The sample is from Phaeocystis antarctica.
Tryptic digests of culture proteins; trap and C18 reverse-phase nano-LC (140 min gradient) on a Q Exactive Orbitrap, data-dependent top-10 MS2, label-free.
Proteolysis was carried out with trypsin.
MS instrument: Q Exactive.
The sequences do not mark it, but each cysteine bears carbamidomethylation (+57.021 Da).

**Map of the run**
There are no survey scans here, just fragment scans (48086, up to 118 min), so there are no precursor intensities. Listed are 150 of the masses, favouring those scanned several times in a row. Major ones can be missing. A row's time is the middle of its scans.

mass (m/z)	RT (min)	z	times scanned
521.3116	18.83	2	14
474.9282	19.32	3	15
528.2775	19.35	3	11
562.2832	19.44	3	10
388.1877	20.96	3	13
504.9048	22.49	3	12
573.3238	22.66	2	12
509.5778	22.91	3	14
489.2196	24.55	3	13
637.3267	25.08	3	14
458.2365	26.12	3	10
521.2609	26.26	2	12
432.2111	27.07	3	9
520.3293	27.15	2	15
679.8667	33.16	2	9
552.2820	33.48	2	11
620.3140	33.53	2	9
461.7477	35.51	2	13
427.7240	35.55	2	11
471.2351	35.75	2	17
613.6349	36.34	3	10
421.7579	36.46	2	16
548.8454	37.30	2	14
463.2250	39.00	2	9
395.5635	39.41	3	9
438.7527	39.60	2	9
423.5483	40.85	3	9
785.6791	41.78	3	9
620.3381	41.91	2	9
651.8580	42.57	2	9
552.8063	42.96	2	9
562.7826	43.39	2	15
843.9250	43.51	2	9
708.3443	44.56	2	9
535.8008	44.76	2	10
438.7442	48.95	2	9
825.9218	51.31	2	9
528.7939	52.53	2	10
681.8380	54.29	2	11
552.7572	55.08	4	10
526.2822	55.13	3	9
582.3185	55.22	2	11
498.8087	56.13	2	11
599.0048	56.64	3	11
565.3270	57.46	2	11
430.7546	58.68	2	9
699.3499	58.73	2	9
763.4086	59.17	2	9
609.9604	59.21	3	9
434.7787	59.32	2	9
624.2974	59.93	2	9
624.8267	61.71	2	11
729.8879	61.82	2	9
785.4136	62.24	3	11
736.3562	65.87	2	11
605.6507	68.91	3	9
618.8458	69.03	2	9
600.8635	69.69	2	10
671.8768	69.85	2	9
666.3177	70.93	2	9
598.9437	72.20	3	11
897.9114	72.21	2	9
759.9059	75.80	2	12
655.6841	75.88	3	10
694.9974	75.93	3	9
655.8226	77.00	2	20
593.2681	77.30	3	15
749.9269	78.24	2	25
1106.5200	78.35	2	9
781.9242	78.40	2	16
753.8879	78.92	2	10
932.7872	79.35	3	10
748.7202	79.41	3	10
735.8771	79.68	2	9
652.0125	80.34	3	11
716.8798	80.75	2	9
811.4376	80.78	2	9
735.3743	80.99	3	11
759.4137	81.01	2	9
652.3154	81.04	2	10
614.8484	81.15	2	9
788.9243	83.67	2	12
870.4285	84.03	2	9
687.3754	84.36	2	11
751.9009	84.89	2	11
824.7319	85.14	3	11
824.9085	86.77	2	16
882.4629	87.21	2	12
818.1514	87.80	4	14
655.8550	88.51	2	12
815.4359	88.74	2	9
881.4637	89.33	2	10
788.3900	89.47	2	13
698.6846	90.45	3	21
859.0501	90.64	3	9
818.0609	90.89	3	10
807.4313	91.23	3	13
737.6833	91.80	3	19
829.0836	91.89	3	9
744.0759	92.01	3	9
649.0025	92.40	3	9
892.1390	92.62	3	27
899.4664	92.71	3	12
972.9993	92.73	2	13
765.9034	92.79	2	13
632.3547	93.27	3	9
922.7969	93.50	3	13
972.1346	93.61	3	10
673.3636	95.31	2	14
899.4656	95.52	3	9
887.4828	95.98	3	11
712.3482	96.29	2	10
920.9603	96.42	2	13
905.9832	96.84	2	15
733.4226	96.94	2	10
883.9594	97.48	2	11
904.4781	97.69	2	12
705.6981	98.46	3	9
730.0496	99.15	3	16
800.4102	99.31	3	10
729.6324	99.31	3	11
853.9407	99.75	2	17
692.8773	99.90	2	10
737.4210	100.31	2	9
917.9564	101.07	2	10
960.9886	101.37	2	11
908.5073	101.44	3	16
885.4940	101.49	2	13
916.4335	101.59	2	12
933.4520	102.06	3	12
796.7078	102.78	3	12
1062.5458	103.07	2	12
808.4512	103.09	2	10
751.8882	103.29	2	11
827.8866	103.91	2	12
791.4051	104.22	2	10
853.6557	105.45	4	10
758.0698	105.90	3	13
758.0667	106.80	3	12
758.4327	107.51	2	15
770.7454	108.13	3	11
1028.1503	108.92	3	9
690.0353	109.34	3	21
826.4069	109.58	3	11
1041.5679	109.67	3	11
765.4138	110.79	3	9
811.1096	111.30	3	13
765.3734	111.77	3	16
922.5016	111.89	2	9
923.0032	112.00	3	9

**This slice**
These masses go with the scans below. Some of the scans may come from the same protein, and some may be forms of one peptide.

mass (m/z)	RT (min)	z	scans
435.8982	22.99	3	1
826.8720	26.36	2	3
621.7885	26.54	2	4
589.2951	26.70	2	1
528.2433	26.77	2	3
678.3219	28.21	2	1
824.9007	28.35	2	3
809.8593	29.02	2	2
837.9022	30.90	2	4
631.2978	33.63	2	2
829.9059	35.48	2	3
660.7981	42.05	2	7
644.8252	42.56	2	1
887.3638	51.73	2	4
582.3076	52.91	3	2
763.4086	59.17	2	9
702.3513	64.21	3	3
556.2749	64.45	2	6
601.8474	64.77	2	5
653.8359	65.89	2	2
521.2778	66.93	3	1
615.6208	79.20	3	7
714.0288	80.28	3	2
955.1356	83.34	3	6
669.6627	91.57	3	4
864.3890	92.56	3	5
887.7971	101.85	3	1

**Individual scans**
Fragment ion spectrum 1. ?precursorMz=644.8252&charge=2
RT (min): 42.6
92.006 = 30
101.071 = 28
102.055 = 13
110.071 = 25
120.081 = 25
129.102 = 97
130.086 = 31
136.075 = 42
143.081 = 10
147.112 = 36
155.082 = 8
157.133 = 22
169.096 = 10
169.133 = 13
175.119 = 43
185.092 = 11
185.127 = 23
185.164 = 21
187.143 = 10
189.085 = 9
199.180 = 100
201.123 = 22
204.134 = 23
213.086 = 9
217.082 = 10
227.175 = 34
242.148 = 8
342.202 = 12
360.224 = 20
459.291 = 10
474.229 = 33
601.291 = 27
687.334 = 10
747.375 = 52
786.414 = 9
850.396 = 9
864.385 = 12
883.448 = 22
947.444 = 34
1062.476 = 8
Proposed sequence: LLDPDEM[Oxidation]VGVGK
Certainty: 0.99
From: Calponin-homology (CH) domain-containing protein (PANT1444_LOCUS19123, A0A7S0I0Z6)
Fragment matches:
ion	m/z
y1+	147.11
y2+	204.13
y4+	360.22
y5+	459.29
y8+	850.40
y9+	947.44
y9++	474.23
y10+	1062.48
b2+	227.18
b3+	342.20
y1-H2O+	129.10
y1-NH3+	130.09
y9-CH4SO+	883.45
a2+	199.18
immonium E	102.06

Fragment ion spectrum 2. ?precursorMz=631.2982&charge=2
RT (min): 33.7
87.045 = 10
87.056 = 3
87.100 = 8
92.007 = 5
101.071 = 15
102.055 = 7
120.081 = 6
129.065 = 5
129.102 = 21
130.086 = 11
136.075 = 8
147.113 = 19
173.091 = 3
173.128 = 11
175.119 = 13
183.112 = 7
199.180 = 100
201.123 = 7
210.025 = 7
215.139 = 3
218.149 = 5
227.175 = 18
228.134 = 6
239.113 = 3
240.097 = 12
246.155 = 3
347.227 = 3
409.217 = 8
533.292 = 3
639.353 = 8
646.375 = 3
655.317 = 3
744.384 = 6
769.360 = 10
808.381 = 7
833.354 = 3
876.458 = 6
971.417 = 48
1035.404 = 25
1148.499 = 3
Proposed sequence: IISDNYM[Oxidation]YAR
Certainty: 0.99
From: Nucleolar protein 56 (PANT1444_LOCUS14298, A0A7S0EYM4)
Fragment matches:
ion	m/z
y1+	175.12
y2+	246.16
y3+	409.22
y6+	833.35
y8+	1035.40
y9+	1148.50
b2+	227.18
y5-CH4SO+	655.32
y6-CH4SO+	769.36
y8-CH4SO+	971.42
a2+	199.18
internal IS-CO	173.13
internal IS-H2O	183.11
internal IS	201.12
immonium N	87.06
immonium Y	136.08

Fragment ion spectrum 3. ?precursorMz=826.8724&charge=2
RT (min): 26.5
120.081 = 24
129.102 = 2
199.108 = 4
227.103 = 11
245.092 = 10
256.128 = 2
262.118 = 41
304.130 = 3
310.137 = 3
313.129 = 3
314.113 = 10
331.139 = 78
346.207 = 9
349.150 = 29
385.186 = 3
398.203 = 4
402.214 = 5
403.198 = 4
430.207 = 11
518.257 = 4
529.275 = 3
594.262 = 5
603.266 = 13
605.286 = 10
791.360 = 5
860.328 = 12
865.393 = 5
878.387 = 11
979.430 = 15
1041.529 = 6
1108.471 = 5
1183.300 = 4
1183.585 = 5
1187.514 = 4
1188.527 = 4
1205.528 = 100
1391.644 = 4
Proposed sequence: FNSVPETSGESGDAGAK
Certainty: 0.99
From: SseB protein N-terminal domain-containing protein (PANT1444_LOCUS1429, A0A7S0DZ79)
Fragment matches:
ion	m/z
y4+	346.21
y6+	518.26
y7+	605.29
y9+	791.36
y10+	878.39
y11+	979.43
y12+	1108.47
y13+	1205.53
y13++	603.27
y15+	1391.64
b2+	262.12
b3+	349.15
y1-H2O+	129.10
y13-H2O+	1187.51
y13-H2O++	594.26
b2-NH3+	245.09
b3-H2O+	331.14
b4-H2O+	430.21
internal PE-CO	199.11
internal PE	227.10
internal NSVP	398.20
immonium F	120.08
y13-H2O+ 13C	1188.53

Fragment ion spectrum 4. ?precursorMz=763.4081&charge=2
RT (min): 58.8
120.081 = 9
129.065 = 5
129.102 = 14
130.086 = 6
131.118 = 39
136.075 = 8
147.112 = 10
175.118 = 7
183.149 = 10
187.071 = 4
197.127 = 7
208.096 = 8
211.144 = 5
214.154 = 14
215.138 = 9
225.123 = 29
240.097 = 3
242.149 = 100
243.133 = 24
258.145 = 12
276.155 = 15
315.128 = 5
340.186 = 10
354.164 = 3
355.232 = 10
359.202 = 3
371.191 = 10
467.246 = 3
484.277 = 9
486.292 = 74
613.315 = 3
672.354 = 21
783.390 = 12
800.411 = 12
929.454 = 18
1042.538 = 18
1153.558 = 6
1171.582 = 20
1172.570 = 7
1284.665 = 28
Proposed sequence: IQIELEQGEPIEK
Certainty: 0.99
From: 30S ribosomal protein S21 (PANT1444_LOCUS3448, A0A7S0E512)
Fragment matches:
ion	m/z
y1+	147.11
y2+	276.16
y4+	486.29
y6+	672.35
y7+	800.41
y8+	929.45
y9+	1042.54
y10+	1171.58
y11+	1284.67
b2+	242.15
b3+	355.23
b4+	484.28
y1-H2O+	129.10
y1-NH3+	130.09
y2-H2O+	258.15
y7-NH3+	783.39
b2-NH3+	225.12
b4-NH3+	467.25
a2+	214.15
internal PI-CO	183.15
internal GE	187.07
internal PI	211.14
internal IE-CO	215.14
internal IE	243.13
internal EQG	315.13
internal EPI	340.19
internal QIE	371.19

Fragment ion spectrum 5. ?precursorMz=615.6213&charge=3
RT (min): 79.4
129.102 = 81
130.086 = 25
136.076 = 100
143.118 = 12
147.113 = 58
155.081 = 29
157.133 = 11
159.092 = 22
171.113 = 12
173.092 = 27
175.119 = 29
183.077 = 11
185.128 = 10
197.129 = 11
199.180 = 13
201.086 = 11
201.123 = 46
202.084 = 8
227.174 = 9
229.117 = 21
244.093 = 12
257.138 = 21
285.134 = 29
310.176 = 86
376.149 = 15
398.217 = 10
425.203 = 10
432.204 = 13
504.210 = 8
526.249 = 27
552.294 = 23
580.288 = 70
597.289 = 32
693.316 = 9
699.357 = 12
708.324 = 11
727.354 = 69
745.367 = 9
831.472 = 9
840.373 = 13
Proposed sequence: EALFHFPYDQATDYK
Certainty: 0.99
From: Uncharacterized protein (PANT1444_LOCUS16437, A0A7S0F3D2)
Fragment matches:
ion	m/z
y1+	147.11
y2+	310.18
y3+	425.20
y4+	526.25
y5+	597.29
y7+	840.37
b2+	201.09
b6+	745.37
y1-H2O+	129.10
y1-NH3+	130.09
y6-NH3+	708.32
b2-H2O+	183.08
b5-H2O+	580.29
b6-H2O+	727.35
a2+	173.09
internal AL-CO	157.13
internal AL	185.13
internal DQ	244.09
internal FH-CO	257.14
internal FH	285.13
internal PYD	376.15
internal LFH	398.22
internal FHF	432.20
internal PYDQ	504.21
immonium Y	136.08

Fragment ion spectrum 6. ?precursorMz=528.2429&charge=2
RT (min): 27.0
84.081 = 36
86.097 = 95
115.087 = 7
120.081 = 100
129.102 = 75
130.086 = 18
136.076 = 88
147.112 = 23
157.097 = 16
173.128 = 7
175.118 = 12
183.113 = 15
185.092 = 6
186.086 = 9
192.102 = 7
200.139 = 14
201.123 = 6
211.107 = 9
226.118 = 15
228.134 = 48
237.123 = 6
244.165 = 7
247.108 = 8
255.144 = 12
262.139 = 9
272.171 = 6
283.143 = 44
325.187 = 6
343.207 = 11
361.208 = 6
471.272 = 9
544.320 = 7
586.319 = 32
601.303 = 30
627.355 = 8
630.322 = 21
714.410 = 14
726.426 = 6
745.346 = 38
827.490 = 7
Proposed sequence: FYDTGEAPR
Certainty: 0.99
From: Nucleolar protein 56 (PANT1444_LOCUS14298, A0A7S0EYM4)
Fragment matches:
ion	m/z
y1+	175.12
y2+	272.17
y3+	343.21
y6+	630.32
y7+	745.35
y2-NH3+	255.14
a2+	283.14
immonium F	120.08
immonium Y	136.08

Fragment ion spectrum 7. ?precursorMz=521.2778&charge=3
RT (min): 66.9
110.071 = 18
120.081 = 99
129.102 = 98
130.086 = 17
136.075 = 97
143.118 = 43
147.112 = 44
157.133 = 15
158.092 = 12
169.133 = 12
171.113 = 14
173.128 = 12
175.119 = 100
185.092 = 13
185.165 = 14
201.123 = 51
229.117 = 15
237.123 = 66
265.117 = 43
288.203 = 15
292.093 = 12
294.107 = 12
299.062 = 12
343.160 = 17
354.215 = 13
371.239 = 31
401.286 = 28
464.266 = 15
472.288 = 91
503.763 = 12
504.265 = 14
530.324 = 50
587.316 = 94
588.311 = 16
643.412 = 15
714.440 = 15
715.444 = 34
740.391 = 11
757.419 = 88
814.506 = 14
Proposed sequence: TYIGGDVVGIDTPVR
Certainty: 0.90
From: Sulfate adenylyltransferase (PANT1444_LOCUS11596, A0A7S0HQS1)
Fragment matches:
ion	m/z
y1+	175.12
y3+	371.24
y4+	472.29
y5+	587.32
y7+	757.42
b2+	265.12
y1-NH3+	158.09
y3-NH3+	354.22
y7-NH3+	740.39
a2+	237.12
internal IG-CO	143.12
internal IG	171.11
internal ID-CO	201.12
internal ID	229.12
internal IGGD	343.16
immonium Y	136.08

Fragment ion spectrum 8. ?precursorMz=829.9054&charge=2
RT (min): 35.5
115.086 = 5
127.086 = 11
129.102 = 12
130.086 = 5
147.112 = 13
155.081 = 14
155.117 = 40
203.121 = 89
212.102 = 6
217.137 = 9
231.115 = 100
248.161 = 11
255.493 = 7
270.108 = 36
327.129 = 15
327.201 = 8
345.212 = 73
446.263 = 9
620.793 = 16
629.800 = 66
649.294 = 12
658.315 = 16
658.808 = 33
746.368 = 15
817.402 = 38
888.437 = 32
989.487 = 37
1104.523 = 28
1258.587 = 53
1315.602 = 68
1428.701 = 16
Proposed sequence: VMLGPGDTAANEGTPTK
Certainty: 0.99
From: Uncharacterized protein (PANT1444_LOCUS16437, A0A7S0F3D2)
Fragment matches:
ion	m/z
y1+	147.11
y2+	248.16
y3+	345.21
y4+	446.26
y7+	746.37
y8+	817.40
y9+	888.44
y10+	989.49
y11+	1104.52
y13+	1258.59
y13++	629.80
y14+	1315.60
y14++	658.32
y15+	1428.70
b2+	231.12
y1-H2O+	129.10
y1-NH3+	130.09
y3-H2O+	327.20
y13-H2O++	620.79
y14-H2O++	649.29
a2+	203.12
internal GP-CO	127.09
internal GP	155.08
internal GPG	212.10
internal PGD	270.11
internal GPGD	327.13

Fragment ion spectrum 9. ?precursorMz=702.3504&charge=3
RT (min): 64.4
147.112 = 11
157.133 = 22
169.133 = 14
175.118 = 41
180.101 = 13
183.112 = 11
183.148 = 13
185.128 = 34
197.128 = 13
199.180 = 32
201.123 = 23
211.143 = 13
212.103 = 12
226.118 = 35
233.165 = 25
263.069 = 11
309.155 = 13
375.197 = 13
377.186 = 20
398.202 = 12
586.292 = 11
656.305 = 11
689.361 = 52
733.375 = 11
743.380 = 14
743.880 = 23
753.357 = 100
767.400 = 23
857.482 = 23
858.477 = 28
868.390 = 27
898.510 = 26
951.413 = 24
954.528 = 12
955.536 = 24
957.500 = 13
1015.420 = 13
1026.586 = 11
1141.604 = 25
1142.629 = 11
Proposed sequence: IAANPQTAPLLM[Oxidation]DPSFM[Oxidation]QK
Certainty: 0.90
From: STI1 domain-containing protein (PANT1444_LOCUS3404, A0A7S0E4X2)
Fragment matches:
ion	m/z
y1+	147.11
y5+	656.31
y6+	753.36
y6++	377.19
y7+	868.39
y8+	1015.42
b2+	185.13
b8+	767.40
y6-CH4SO+	689.36
a2+	157.13
internal PQTA	398.20
internal PLLM[Oxidation]D	586.29

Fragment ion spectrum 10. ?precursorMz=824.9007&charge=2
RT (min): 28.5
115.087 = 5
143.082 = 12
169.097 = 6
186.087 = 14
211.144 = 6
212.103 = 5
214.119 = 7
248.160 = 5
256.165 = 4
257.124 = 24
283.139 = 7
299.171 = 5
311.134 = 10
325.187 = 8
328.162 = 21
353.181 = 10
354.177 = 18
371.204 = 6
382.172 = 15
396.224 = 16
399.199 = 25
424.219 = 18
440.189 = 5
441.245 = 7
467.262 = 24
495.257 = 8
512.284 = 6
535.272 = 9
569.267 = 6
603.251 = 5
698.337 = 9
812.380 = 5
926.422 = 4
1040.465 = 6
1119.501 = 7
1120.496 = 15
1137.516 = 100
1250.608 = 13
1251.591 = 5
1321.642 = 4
Proposed sequence: AAANALPNNNYGTETK
Certainty: 0.99
From: Uncharacterized protein (PANT1444_LOCUS16437, A0A7S0F3D2)
Fragment matches:
ion	m/z
y2+	248.16
y5+	535.27
y6+	698.34
y7+	812.38
y8+	926.42
y9+	1040.47
y10+	1137.52
y10++	569.27
y11+	1250.61
y12+	1321.64
b2+	143.08
b3+	214.12
b4+	328.16
b5+	399.20
b6+	512.28
y10-H2O+	1119.50
y10-NH3+	1120.50
b4-NH3+	311.13
b5-NH3+	382.17
b6-NH3+	495.26
a2+	115.09
a5+	371.20
internal AN	186.09
internal LP	211.14
internal PN	212.10
internal AAN	257.12
internal NAL	299.17
internal LPN	325.19
internal NALP	396.22
internal PNNN	440.19
internal PNNNY	603.25

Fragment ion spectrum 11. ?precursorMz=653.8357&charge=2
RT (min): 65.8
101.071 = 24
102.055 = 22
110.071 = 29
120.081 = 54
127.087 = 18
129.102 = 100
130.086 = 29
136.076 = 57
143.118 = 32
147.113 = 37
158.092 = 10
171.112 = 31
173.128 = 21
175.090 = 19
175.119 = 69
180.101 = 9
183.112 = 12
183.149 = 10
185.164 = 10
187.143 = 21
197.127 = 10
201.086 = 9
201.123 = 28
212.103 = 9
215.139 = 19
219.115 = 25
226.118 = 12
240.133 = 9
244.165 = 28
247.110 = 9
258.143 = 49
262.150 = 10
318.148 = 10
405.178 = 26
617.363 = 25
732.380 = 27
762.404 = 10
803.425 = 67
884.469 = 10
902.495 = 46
Proposed sequence: SGLM[Oxidation]VADEIISR
Certainty: 0.99
From: Zeta-carotene desaturase, chloroplastic/chromoplastic (PANT1444_LOCUS20762, A0A7S0I513)
Fragment matches:
ion	m/z
y1+	175.12
y2+	262.15
y5+	617.36
y6+	732.38
y7+	803.43
y8+	902.50
b3+	258.14
b4+	405.18
y1-NH3+	158.09
y8-H2O+	884.47
b3-H2O+	240.13
internal GLM[Oxidation]	318.15
immonium E	102.06

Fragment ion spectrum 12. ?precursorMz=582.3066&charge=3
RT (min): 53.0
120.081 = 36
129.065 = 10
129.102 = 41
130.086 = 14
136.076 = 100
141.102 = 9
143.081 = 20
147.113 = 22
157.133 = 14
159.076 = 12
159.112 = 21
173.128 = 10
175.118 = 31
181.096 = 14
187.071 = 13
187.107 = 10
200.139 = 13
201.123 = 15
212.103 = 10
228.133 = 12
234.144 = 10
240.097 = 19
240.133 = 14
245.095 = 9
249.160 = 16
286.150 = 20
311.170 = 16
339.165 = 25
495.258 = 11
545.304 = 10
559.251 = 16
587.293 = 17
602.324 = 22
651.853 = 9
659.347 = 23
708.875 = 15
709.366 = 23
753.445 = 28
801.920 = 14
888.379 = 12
Proposed sequence: AASVDTEAILDREVQK
Certainty: 0.60
Not ruled out: another sequence or form (0.40)
From: Peptidase M41 domain-containing protein (PANT1444_LOCUS16446, A0A7S0F2N5), if the peptide is right
Fragment matches:
ion	m/z
y1+	147.11
y12++	708.88
y14++	801.92
b2+	143.08
y1-H2O+	129.10
y1-NH3+	130.09
b3-H2O+	212.10
b4-H2O+	311.17

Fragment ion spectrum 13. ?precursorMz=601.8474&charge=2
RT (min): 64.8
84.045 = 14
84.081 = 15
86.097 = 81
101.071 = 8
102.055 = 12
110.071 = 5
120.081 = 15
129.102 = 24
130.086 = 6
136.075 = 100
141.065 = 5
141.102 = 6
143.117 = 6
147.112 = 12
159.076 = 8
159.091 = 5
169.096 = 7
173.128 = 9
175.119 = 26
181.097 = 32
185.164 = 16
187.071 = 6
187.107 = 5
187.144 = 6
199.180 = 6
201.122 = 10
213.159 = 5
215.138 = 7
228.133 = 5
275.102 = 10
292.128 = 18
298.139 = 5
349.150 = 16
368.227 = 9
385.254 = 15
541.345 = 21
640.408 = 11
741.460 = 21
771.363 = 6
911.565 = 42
Proposed sequence: YQGLTVGVPLR
Certainty: 0.99
From: Uncharacterized protein (PANT1444_LOCUS16437, A0A7S0F3D2)
Fragment matches:
ion	m/z
y1+	175.12
y3+	385.25
y5+	541.35
y6+	640.41
y7+	741.46
y9+	911.57
b2+	292.13
b3+	349.15
y3-NH3+	368.23
b2-NH3+	275.10
internal TV-CO	173.13
internal LT-CO	187.14
internal TV	201.12
internal LT	215.14
immonium Q-NH3	84.05
immonium L/I	86.10
immonium Q	101.07
immonium Y	136.08

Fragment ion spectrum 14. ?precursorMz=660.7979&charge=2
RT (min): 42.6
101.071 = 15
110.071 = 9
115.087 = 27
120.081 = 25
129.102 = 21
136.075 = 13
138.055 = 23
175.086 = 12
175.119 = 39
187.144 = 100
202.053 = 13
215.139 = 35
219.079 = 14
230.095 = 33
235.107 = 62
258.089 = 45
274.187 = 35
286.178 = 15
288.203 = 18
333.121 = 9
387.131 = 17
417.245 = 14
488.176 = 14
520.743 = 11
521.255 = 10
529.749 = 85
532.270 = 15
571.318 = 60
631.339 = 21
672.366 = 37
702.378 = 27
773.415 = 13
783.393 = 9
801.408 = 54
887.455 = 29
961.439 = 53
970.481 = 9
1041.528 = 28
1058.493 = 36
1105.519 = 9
Proposed sequence: DFPCETPAEVR
Certainty: 0.99
From: Sulfate adenylyltransferase (PANT1444_LOCUS11596, A0A7S0HQS1)
Fragment matches:
ion	m/z
y1+	175.12
y2+	274.19
y5+	571.32
y6+	672.37
y7+	801.41
y8+	961.44
y9+	1058.49
y9++	529.75
y7-H2O+	783.39
y9-H2O++	520.74
a2+	235.11
internal PC-CO	230.10
internal PC	258.09
internal PCE	387.13
internal PCET	488.18
immonium F	120.08

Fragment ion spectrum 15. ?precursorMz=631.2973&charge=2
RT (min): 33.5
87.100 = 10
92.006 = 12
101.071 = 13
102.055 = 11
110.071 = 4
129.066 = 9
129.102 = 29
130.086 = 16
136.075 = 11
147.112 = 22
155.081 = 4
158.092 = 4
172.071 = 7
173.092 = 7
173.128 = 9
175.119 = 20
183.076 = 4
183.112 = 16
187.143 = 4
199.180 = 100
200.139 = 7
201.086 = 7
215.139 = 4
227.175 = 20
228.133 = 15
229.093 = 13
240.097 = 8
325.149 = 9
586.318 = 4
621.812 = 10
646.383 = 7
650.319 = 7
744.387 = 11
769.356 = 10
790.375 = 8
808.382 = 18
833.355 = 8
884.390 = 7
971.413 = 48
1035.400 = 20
Same precursor as scan 2 and at about the same time. Recurring here: scan 2's b2+, y1+, y6+ and y8+.
Proposed sequence: IISDNYM[Oxidation]YAR
Certainty: 0.90
From: Nucleolar protein 56 (PANT1444_LOCUS14298, A0A7S0EYM4)
Fragment matches:
ion	m/z
y1+	175.12
y6+	833.36
y8+	1035.40
b2+	227.18
y1-NH3+	158.09
y7-CH4SO+	884.39
a2+	199.18
immonium Y	136.08

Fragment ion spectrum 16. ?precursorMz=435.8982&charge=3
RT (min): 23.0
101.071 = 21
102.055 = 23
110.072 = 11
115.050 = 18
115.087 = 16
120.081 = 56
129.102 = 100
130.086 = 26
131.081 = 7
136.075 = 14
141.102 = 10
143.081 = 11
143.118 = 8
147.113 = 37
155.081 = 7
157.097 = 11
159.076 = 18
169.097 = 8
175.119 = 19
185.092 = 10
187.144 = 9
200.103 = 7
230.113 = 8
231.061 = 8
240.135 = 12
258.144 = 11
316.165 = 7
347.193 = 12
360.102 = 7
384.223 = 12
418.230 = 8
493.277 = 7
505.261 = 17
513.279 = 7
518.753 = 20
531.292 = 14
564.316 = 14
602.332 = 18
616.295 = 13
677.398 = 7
Proposed sequence: KGTPFAAQSAAEK
Certainty: 0.99
From: Small ribosomal subunit protein uS11c (rps11, G9FI80)
Fragment matches:
ion	m/z
y1+	147.11
y3+	347.19
y4+	418.23
y5+	505.26
b4+	384.22
b5+	531.29
b6+	602.33
y1-H2O+	129.10
y1-NH3+	130.09
y2-H2O+	258.14
y6-NH3+	616.30
b2-NH3+	169.10
b5-H2O+	513.28
internal SAA	230.11
internal PFA	316.17
immonium Q	101.07
immonium E	102.06
immonium F	120.08

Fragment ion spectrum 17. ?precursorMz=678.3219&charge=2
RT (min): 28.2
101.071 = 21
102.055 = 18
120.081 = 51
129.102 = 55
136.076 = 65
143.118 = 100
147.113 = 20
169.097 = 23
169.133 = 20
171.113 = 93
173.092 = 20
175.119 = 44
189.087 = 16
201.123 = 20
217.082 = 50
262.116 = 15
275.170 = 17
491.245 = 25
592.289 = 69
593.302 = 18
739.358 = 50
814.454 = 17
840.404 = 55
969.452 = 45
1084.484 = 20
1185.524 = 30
Proposed sequence: VATDETFTSEGAK
Certainty: 0.99
From: Zeta-carotene desaturase, chloroplastic/chromoplastic (PANT1444_LOCUS20762, A0A7S0I513)
Fragment matches:
ion	m/z
y1+	147.11
y3+	275.17
y5+	491.25
y6+	592.29
y7+	739.36
y8+	840.40
y9+	969.45
y10+	1084.48
y11+	1185.52
b2+	171.11
y1-H2O+	129.10
y2-NH3+	201.12
a2+	143.12
internal AT	173.09
internal TS	189.09
internal TD	217.08
immonium E	102.06
immonium F	120.08

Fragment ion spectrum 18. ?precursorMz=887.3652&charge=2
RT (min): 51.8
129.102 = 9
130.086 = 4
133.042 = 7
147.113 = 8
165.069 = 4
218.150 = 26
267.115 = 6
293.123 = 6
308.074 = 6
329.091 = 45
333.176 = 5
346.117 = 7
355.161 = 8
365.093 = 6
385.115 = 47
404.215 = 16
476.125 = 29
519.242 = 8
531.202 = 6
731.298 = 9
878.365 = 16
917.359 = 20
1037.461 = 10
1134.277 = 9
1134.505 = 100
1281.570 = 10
Proposed sequence: QGCM[Oxidation]FPGAENFDADAK
Certainty: 0.99
From: Uncharacterized protein (PANT1444_LOCUS16437, A0A7S0F3D2)
Fragment matches:
ion	m/z
y1+	147.11
y2+	218.15
y3+	333.18
y4+	404.22
y5+	519.24
y10+	1037.46
y11+	1134.51
y12+	1281.57
b3+	346.12
y1-H2O+	129.10
y1-NH3+	130.09
b3-NH3+	329.09
b4-NH3+	476.13
precursor-H2O++	878.37
internal CM[Oxidation]	308.07
internal PGAE	355.16
internal GCM[Oxidation]	365.09
immonium C(cam)	133.04

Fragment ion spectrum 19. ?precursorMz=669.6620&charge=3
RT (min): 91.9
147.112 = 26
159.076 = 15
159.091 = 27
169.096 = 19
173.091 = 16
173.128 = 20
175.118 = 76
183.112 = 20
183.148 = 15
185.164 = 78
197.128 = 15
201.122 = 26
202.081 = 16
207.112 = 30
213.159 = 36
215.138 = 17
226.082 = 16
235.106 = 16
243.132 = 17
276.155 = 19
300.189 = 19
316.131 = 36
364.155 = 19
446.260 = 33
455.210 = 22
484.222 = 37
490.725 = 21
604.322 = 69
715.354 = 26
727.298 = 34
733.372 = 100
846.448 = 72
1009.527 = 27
Proposed sequence: PAM[Oxidation]PANEVTAYLEASGLEK
Certainty: 0.99
From: Tryptophan synthase beta chain-like PALP domain-containing protein (PANT1444_LOCUS11588, A0A7S0EPT2)
Fragment matches:
ion	m/z
y1+	147.11
y2+	276.16
y4+	446.26
y6+	604.32
y7+	733.37
y8+	846.45
y9+	1009.53
b2+	169.10
b3+	316.13
b5+	484.22
b7+	727.30
y7-H2O+	715.35
internal AS	159.08
internal TA	173.09
internal VT-CO	173.13
internal VT-H2O	183.11
internal VT	201.12
internal AY-CO	207.11
internal LE-CO	215.14
internal AY	235.11
internal LE	243.13

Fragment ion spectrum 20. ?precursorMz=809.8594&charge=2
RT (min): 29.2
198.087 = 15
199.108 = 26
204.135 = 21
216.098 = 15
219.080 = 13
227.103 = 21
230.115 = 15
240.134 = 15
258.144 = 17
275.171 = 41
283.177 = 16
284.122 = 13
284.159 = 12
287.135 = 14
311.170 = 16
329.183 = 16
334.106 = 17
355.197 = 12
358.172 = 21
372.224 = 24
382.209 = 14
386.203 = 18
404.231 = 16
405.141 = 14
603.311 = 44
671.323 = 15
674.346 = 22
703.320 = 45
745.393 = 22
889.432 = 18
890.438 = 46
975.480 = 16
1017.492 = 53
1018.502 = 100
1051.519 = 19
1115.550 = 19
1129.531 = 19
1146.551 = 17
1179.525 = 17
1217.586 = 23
Proposed sequence: M[Oxidation]ADAYSTGSSLM[Oxidation]PQK
Certainty: 0.90
From: Argininosuccinate lyase (PANT1444_LOCUS364, A0A7S0DVI0)
Fragment matches:
ion	m/z
y2+	275.17
y3+	372.22
y10+	1051.52
b2+	219.08
b3+	334.11
b4+	405.14
y2-NH3+	258.14
y3-NH3+	355.20
Likely co-fragmented peptide: LGSAAAQGASQAAEQAGK (2+), giving y2+ 204.14, b4+ 329.18, y6+ 603.31, y7+ 674.35, y9+ 889.43, y11+ 1017.49

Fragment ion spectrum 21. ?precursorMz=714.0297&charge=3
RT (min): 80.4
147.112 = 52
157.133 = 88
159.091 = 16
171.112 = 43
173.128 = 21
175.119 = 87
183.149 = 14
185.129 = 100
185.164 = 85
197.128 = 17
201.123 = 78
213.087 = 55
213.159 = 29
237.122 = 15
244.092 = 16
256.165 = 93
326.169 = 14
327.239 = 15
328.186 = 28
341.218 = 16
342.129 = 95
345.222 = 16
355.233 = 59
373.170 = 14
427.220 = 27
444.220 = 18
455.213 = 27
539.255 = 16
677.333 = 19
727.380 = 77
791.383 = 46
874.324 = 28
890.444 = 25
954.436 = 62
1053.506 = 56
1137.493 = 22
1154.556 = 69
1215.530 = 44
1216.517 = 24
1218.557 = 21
Proposed sequence: AIAVLPDEITYYNNM[Oxidation]AAVR
Certainty: 0.99
From: STI1 domain-containing protein (PANT1444_LOCUS3404, A0A7S0E4X2)
Fragment matches:
ion	m/z
y1+	175.12
y3+	345.22
y6+	677.33
y7+	791.38
y8+	954.44
y10+	1218.56
b2+	185.13
b3+	256.17
b4+	355.23
y7-CH4SO+	727.38
y8-CH4SO+	890.44
y9-CH4SO+	1053.51
y10-CH4SO+	1154.56
a2+	157.13
a4+	327.24
internal LPD	326.17
internal PDE	342.13
internal LPDE	455.21

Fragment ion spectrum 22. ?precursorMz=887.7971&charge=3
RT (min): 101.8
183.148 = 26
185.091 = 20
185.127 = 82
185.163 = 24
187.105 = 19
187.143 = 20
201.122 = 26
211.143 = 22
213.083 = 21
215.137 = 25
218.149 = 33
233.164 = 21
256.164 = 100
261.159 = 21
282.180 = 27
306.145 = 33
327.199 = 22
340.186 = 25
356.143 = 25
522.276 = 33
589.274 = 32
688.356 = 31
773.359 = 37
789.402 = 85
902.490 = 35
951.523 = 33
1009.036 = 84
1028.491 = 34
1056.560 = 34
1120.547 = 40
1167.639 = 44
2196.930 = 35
Proposed sequence: AIAAYEDGLKIDPALAM[Oxidation]LTNGLADAK
Certainty: 0.90
From: STI1 domain-containing protein (PANT1444_LOCUS3404, A0A7S0E4X2)
Fragment matches:
ion	m/z
y2+	218.15
y7+	688.36
y8+	789.40
y9+	902.49
y11+	1120.55
b2+	185.13
b3+	256.16
b4+	327.20
y2-NH3+	201.12
y11-CH4SO+	1056.56
internal DP-CO	185.09
internal LT-CO	187.14
internal DP	213.08
internal LT	215.14
internal PAL	282.18
internal AAY	306.15

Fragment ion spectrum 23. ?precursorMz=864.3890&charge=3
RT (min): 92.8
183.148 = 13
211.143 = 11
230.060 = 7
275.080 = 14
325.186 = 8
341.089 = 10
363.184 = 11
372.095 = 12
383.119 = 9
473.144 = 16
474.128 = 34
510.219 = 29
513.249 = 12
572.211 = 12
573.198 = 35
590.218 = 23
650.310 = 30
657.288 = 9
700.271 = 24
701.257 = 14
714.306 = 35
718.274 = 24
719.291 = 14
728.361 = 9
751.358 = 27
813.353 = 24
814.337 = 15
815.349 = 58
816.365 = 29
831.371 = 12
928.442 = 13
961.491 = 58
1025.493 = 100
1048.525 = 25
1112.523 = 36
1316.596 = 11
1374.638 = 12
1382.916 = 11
Proposed sequence: QSCDVQLLCNGGFSPLTGFM[Oxidation]SEK
Certainty: 0.99
From: Sulfate adenylyltransferase (PANT1444_LOCUS11596, A0A7S0HQS1)
Fragment matches:
ion	m/z
y3+	363.18
y4+	510.22
y5+	657.29
y6+	714.31
y7+	815.35
y8+	928.44
y9+	1025.49
y9++	513.25
y10+	1112.52
y12+	1316.60
b5+	590.22
b6+	718.27
b7+	831.37
y6-CH4SO+	650.31
y7-CH4SO+	751.36
y9-CH4SO+	961.49
y10-CH4SO+	1048.53
b4-H2O+	473.14
b4-NH3+	474.13
b5-H2O+	572.21
b5-NH3+	573.20
b6-H2O+	700.27
b6-NH3+	701.26
b7-H2O+	813.35
b7-NH3+	814.34
internal PL-CO	183.15
internal PL	211.14
internal CN	275.08

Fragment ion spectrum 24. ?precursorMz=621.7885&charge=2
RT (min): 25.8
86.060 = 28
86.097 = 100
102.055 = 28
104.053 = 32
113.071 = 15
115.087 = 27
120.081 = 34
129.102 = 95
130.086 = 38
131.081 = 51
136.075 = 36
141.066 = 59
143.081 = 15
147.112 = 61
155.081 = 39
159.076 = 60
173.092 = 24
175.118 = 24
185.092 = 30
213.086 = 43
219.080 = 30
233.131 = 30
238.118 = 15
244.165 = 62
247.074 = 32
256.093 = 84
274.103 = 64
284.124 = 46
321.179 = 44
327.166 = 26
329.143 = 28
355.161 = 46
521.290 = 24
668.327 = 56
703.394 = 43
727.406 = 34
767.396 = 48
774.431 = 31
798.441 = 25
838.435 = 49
Proposed sequence: GTDMAVM[Oxidation]TVSSK
Certainty: 0.99
From: Sulfate adenylyltransferase (PANT1444_LOCUS11596, A0A7S0HQS1)
Fragment matches:
ion	m/z
y1+	147.11
y3+	321.18
y5+	521.29
y6+	668.33
y7+	767.40
y8+	838.44
b2+	159.08
b3+	274.10
y1-H2O+	129.10
y1-NH3+	130.09
y7-CH4SO+	703.39
y8-CH4SO+	774.43
b2-H2O+	141.07
b3-H2O+	256.09
a2+	131.08
internal DM-CO	219.08
internal DM	247.07
immonium M	104.05

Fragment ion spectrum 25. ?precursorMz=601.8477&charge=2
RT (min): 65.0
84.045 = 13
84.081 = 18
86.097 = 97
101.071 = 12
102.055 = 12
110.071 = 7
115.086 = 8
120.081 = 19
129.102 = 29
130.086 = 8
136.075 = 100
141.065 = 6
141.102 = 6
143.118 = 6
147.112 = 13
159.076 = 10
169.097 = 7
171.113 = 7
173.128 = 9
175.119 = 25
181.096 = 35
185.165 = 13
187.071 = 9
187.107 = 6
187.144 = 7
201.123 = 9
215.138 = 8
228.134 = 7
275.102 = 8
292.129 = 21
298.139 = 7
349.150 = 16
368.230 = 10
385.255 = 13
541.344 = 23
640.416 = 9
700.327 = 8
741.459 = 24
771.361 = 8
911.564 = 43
Same precursor as scan 13 and at about the same time. Recurring here: that scan's b2+, b3+, y1+, y3+, y5+, y6+, y7+ and y9+.
Proposed sequence: YQGLTVGVPLR
Certainty: 0.99
From: Uncharacterized protein (PANT1444_LOCUS16437, A0A7S0F3D2)
Fragment matches:
ion	m/z
y1+	175.12
y3+	385.26
y5+	541.34
y6+	640.42
y7+	741.46
y9+	911.56
b2+	292.13
b3+	349.15
y3-NH3+	368.23
b2-NH3+	275.10
internal GL-CO	143.12
internal GL	171.11
internal TV-CO	173.13
internal LT-CO	187.14
internal TV	201.12
internal LT	215.14
immonium Q-NH3	84.05
immonium L/I	86.10
immonium Q	101.07
immonium Y	136.08

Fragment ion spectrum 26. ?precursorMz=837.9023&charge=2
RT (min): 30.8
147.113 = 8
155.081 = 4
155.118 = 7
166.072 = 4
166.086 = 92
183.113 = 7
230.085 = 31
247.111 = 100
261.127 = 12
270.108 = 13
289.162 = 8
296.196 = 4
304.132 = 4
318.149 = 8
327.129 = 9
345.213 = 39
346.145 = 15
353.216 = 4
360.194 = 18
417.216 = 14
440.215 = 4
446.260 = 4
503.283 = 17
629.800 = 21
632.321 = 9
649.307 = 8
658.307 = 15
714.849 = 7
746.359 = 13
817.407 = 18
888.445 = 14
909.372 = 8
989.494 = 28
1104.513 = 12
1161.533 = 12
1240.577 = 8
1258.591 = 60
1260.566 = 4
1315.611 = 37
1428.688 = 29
Compared with scan 8, the neutral mass is about 15.99 Da heavier. Recurring here: scan 8's y9+, y10+, y11+, y13+, y13++, y14+, y14++ and y15+. Shifted by that mass: that scan's b2+ to 247.11.
Proposed sequence: VM[Oxidation]LGPGDTAANEGTPTK
Certainty: 0.99
From: Uncharacterized protein (PANT1444_LOCUS16437, A0A7S0F3D2)
Fragment matches:
ion	m/z
y1+	147.11
y3+	345.21
y4+	446.26
y5+	503.28
y6+	632.32
y7+	746.36
y8+	817.41
y9+	888.45
y10+	989.49
y11+	1104.51
y12+	1161.53
y13+	1258.59
y13++	629.80
y14+	1315.61
y14++	658.31
y15+	1428.69
y15++	714.85
b2+	247.11
b3+	360.19
b4+	417.22
y13-H2O+	1240.58
y14-H2O++	649.31
b2-CH4SO+	183.11
b3-CH4SO+	296.20
b4-CH4SO+	353.22
internal GP	155.08
internal M[Oxidation]L	261.13
internal PGD	270.11
internal M[Oxidation]LG	318.15
internal GPGD	327.13

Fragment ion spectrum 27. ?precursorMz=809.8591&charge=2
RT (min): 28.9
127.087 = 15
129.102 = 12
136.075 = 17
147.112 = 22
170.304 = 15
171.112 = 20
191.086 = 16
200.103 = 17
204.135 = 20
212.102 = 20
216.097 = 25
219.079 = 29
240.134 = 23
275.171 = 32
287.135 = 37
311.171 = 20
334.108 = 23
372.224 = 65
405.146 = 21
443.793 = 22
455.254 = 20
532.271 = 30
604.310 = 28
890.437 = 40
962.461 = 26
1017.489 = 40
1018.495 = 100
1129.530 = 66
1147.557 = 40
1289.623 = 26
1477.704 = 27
Same precursor as scan 20 and at about the same time. Recurring here: that scan's b2+, b3+, b4+, y2+ and y3+.
Proposed sequence: M[Oxidation]ADAYSTGSSLM[Oxidation]PQK
Certainty: 0.90
From: Argininosuccinate lyase (PANT1444_LOCUS364, A0A7S0DVI0)
Fragment matches:
ion	m/z
y1+	147.11
y2+	275.17
y3+	372.22
b2+	219.08
b3+	334.11
b4+	405.15
y1-H2O+	129.10
a2+	191.09
immonium Y	136.08

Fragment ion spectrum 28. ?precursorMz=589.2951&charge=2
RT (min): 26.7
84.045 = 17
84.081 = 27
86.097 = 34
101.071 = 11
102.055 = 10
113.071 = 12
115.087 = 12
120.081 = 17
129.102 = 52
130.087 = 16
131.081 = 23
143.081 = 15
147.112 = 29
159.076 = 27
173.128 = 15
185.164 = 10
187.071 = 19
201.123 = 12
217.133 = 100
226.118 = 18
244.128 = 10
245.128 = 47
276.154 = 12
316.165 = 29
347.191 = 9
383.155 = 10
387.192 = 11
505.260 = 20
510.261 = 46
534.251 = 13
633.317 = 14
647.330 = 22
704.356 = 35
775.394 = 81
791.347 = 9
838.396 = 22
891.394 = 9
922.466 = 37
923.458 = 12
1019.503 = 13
Compared with scan 16, this peptide measures about 128.10 Da lighter. Shared peaks include that scan's y1+, y3+ and y5+.
Proposed sequence: GTPFAAQSAAEK
Certainty: 0.99
From: Small ribosomal subunit protein uS11c (rps11, G9FI80)
Fragment matches:
ion	m/z
y1+	147.11
y2+	276.15
y3+	347.19
y5+	505.26
y6+	633.32
y7+	704.36
y8+	775.39
y9+	922.47
y10+	1019.50
y10++	510.26
b2+	159.08
y1-H2O+	129.10
y1-NH3+	130.09
a2+	131.08
internal AA-CO	115.09
internal AA	143.08
internal PF-CO	217.13
internal PF	245.13
internal PFA	316.17
immonium E-H2O	84.05
immonium K-NH3	84.08
immonium Q	101.07
immonium E	102.06
immonium F	120.08

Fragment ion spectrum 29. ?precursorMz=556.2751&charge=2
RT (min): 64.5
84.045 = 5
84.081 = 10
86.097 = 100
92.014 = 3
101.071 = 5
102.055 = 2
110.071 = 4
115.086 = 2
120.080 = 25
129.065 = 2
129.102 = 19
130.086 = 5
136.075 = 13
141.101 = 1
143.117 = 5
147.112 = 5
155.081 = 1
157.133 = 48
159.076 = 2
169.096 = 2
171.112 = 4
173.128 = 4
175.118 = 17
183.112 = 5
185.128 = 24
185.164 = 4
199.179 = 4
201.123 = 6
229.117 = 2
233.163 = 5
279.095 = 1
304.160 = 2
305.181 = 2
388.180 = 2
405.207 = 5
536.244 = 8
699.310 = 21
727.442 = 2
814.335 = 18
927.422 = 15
Proposed sequence: ALLDYMTER
Certainty: 0.99
From: Peptidase M41 domain-containing protein (PANT1444_LOCUS16446, A0A7S0F2N5)
Fragment matches:
ion	m/z
y1+	175.12
y2+	304.16
y3+	405.21
y4+	536.24
y5+	699.31
y6+	814.34
y7+	927.42
b2+	185.13
y3-NH3+	388.18
a2+	157.13
internal LD-CO	201.12
internal LD	229.12
internal DY	279.10
immonium E-H2O	84.05
immonium L/I	86.10
immonium E	102.06
immonium Y	136.08

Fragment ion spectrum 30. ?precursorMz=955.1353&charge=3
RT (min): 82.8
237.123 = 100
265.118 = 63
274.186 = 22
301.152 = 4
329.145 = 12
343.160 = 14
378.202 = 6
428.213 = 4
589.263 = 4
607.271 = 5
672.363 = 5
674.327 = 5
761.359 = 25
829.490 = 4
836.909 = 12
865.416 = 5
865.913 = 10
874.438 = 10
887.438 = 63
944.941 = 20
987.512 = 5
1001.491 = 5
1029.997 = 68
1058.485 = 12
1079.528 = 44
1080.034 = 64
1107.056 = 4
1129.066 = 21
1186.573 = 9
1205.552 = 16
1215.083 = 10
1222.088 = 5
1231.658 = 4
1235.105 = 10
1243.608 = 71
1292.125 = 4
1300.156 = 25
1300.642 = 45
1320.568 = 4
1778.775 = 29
Against scan 14, the neutral mass is about 1542.80 Da heavier. The peaks in common include that scan's y2+, y6+ and y9+.
Proposed sequence: TYIGGDVVGIDTPVRDFPCETPAEVR
Certainty: 0.99
From: Sulfate adenylyltransferase (PANT1444_LOCUS11596, A0A7S0HQS1)
Fragment matches:
ion	m/z
y2+	274.19
y6+	672.36
y9+	1058.49
y10+	1205.55
y11+	1320.57
y14++	836.91
y15++	887.44
y16++	944.94
y17++	1001.49
y18++	1030.00
y19++	1079.53
y20++	1129.07
y21++	1186.57
y22++	1215.08
y23++	1243.61
y24++	1300.16
b2+	265.12
b3+	378.20
b6+	607.27
y23-NH3++	1235.11
b6-H2O+	589.26
b23-H2O++	1222.09
a2+	237.12
internal GGDV	329.15
internal IGGD	343.16
y19++ 13C	1080.03

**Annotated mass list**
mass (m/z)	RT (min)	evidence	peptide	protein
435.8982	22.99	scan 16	KGTPFAAQSAAEK	rps11
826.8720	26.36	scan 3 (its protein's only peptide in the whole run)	FNSVPETSGESGDAGAK	SseB protein N-terminal domain-containing protein (A0A7S0DZ79) (rests on one peptide)
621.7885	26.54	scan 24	GTDMAVM[Oxidation]TVSSK	Sulfate adenylyltransferase (A0A7S0HQS1)
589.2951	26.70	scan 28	GTPFAAQSAAEK	rps11
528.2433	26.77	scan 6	FYDTGEAPR	Nucleolar protein 56 (A0A7S0EYM4)
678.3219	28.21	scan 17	VATDETFTSEGAK	Zeta-carotene desaturase, chloroplastic/chromoplastic (A0A7S0I513)
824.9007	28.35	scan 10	AAANALPNNNYGTETK	Uncharacterized protein (A0A7S0F3D2)
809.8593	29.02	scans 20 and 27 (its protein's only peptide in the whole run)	M[Oxidation]ADAYSTGSSLM[Oxidation]PQK	Argininosuccinate lyase (A0A7S0DVI0) (rests on one peptide)
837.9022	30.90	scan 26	VM[Oxidation]LGPGDTAANEGTPTK	Uncharacterized protein (A0A7S0F3D2)
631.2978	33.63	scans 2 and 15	IISDNYM[Oxidation]YAR	Nucleolar protein 56 (A0A7S0EYM4)
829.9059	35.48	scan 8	VMLGPGDTAANEGTPTK	Uncharacterized protein (A0A7S0F3D2)
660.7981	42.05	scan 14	DFPCETPAEVR	Sulfate adenylyltransferase (A0A7S0HQS1)
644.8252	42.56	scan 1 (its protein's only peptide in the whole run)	LLDPDEM[Oxidation]VGVGK	Calponin-homology (CH) domain-containing protein (A0A7S0I0Z6) (rests on one peptide)
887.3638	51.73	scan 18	QGCM[Oxidation]FPGAENFDADAK	Uncharacterized protein (A0A7S0F3D2)
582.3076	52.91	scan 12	AASVDTEAILDREVQK (uncertain)	Peptidase M41 domain-containing protein (A0A7S0F2N5), if the peptide is right
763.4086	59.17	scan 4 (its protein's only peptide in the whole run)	IQIELEQGEPIEK	30S ribosomal protein S21 (A0A7S0E512) (rests on one peptide)
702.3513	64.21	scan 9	IAANPQTAPLLM[Oxidation]DPSFM[Oxidation]QK	STI1 domain-containing protein (A0A7S0E4X2)
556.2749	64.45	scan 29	ALLDYMTER	Peptidase M41 domain-containing protein (A0A7S0F2N5)
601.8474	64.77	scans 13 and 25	YQGLTVGVPLR	Uncharacterized protein (A0A7S0F3D2)
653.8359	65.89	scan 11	SGLM[Oxidation]VADEIISR	Zeta-carotene desaturase, chloroplastic/chromoplastic (A0A7S0I513)
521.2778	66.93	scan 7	TYIGGDVVGIDTPVR	Sulfate adenylyltransferase (A0A7S0HQS1)
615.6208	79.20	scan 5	EALFHFPYDQATDYK	Uncharacterized protein (A0A7S0F3D2)
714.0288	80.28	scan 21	AIAVLPDEITYYNNM[Oxidation]AAVR	STI1 domain-containing protein (A0A7S0E4X2)
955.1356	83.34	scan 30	TYIGGDVVGIDTPVRDFPCETPAEVR	Sulfate adenylyltransferase (A0A7S0HQS1)
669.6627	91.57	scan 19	PAM[Oxidation]PANEVTAYLEASGLEK	Tryptophan synthase beta chain-like PALP domain-containing protein (A0A7S0EPT2)
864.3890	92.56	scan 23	QSCDVQLLCNGGFSPLTGFM[Oxidation]SEK	Sulfate adenylyltransferase (A0A7S0HQS1)
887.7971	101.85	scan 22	AIAAYEDGLKIDPALAM[Oxidation]LTNGLADAK	STI1 domain-containing protein (A0A7S0E4X2)

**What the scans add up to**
- Scans 2, 6 and 15: 2 peptides of Nucleolar protein 56 (PANT1444_LOCUS14298, A0A7S0EYM4). These scans cover residues 216-225 and 420-428 of its 517 residues.
- Scans 5, 8, 10, 13, 18, 25 and 26: 5 peptides of Uncharacterized protein (PANT1444_LOCUS16437, A0A7S0F3D2). These scans cover residues 57-104, 358-373 and 448-458 of its 666 residues.
- Scans 7, 14, 23, 24 and 30: 5 peptides of Sulfate adenylyltransferase (PANT1444_LOCUS11596, A0A7S0HQS1). These scans cover residues 69-91, 133-144 and 177-202 of its 230 residues.
- Scans 9, 21 and 22: 3 peptides of STI1 domain-containing protein (PANT1444_LOCUS3404, A0A7S0E4X2). These scans cover residues 88-113, 140-158 and 261-279 of its 383 residues.
- Scans 11 and 17: 2 peptides of Zeta-carotene desaturase, chloroplastic/chromoplastic (PANT1444_LOCUS20762, A0A7S0I513). These scans cover residues 48-60 and 558-569 of its 588 residues.
- Scans 16 and 28: 2 peptides of Small ribosomal subunit protein uS11c (rps11, G9FI80). These scans cover residues 58-70 of its 130 residues.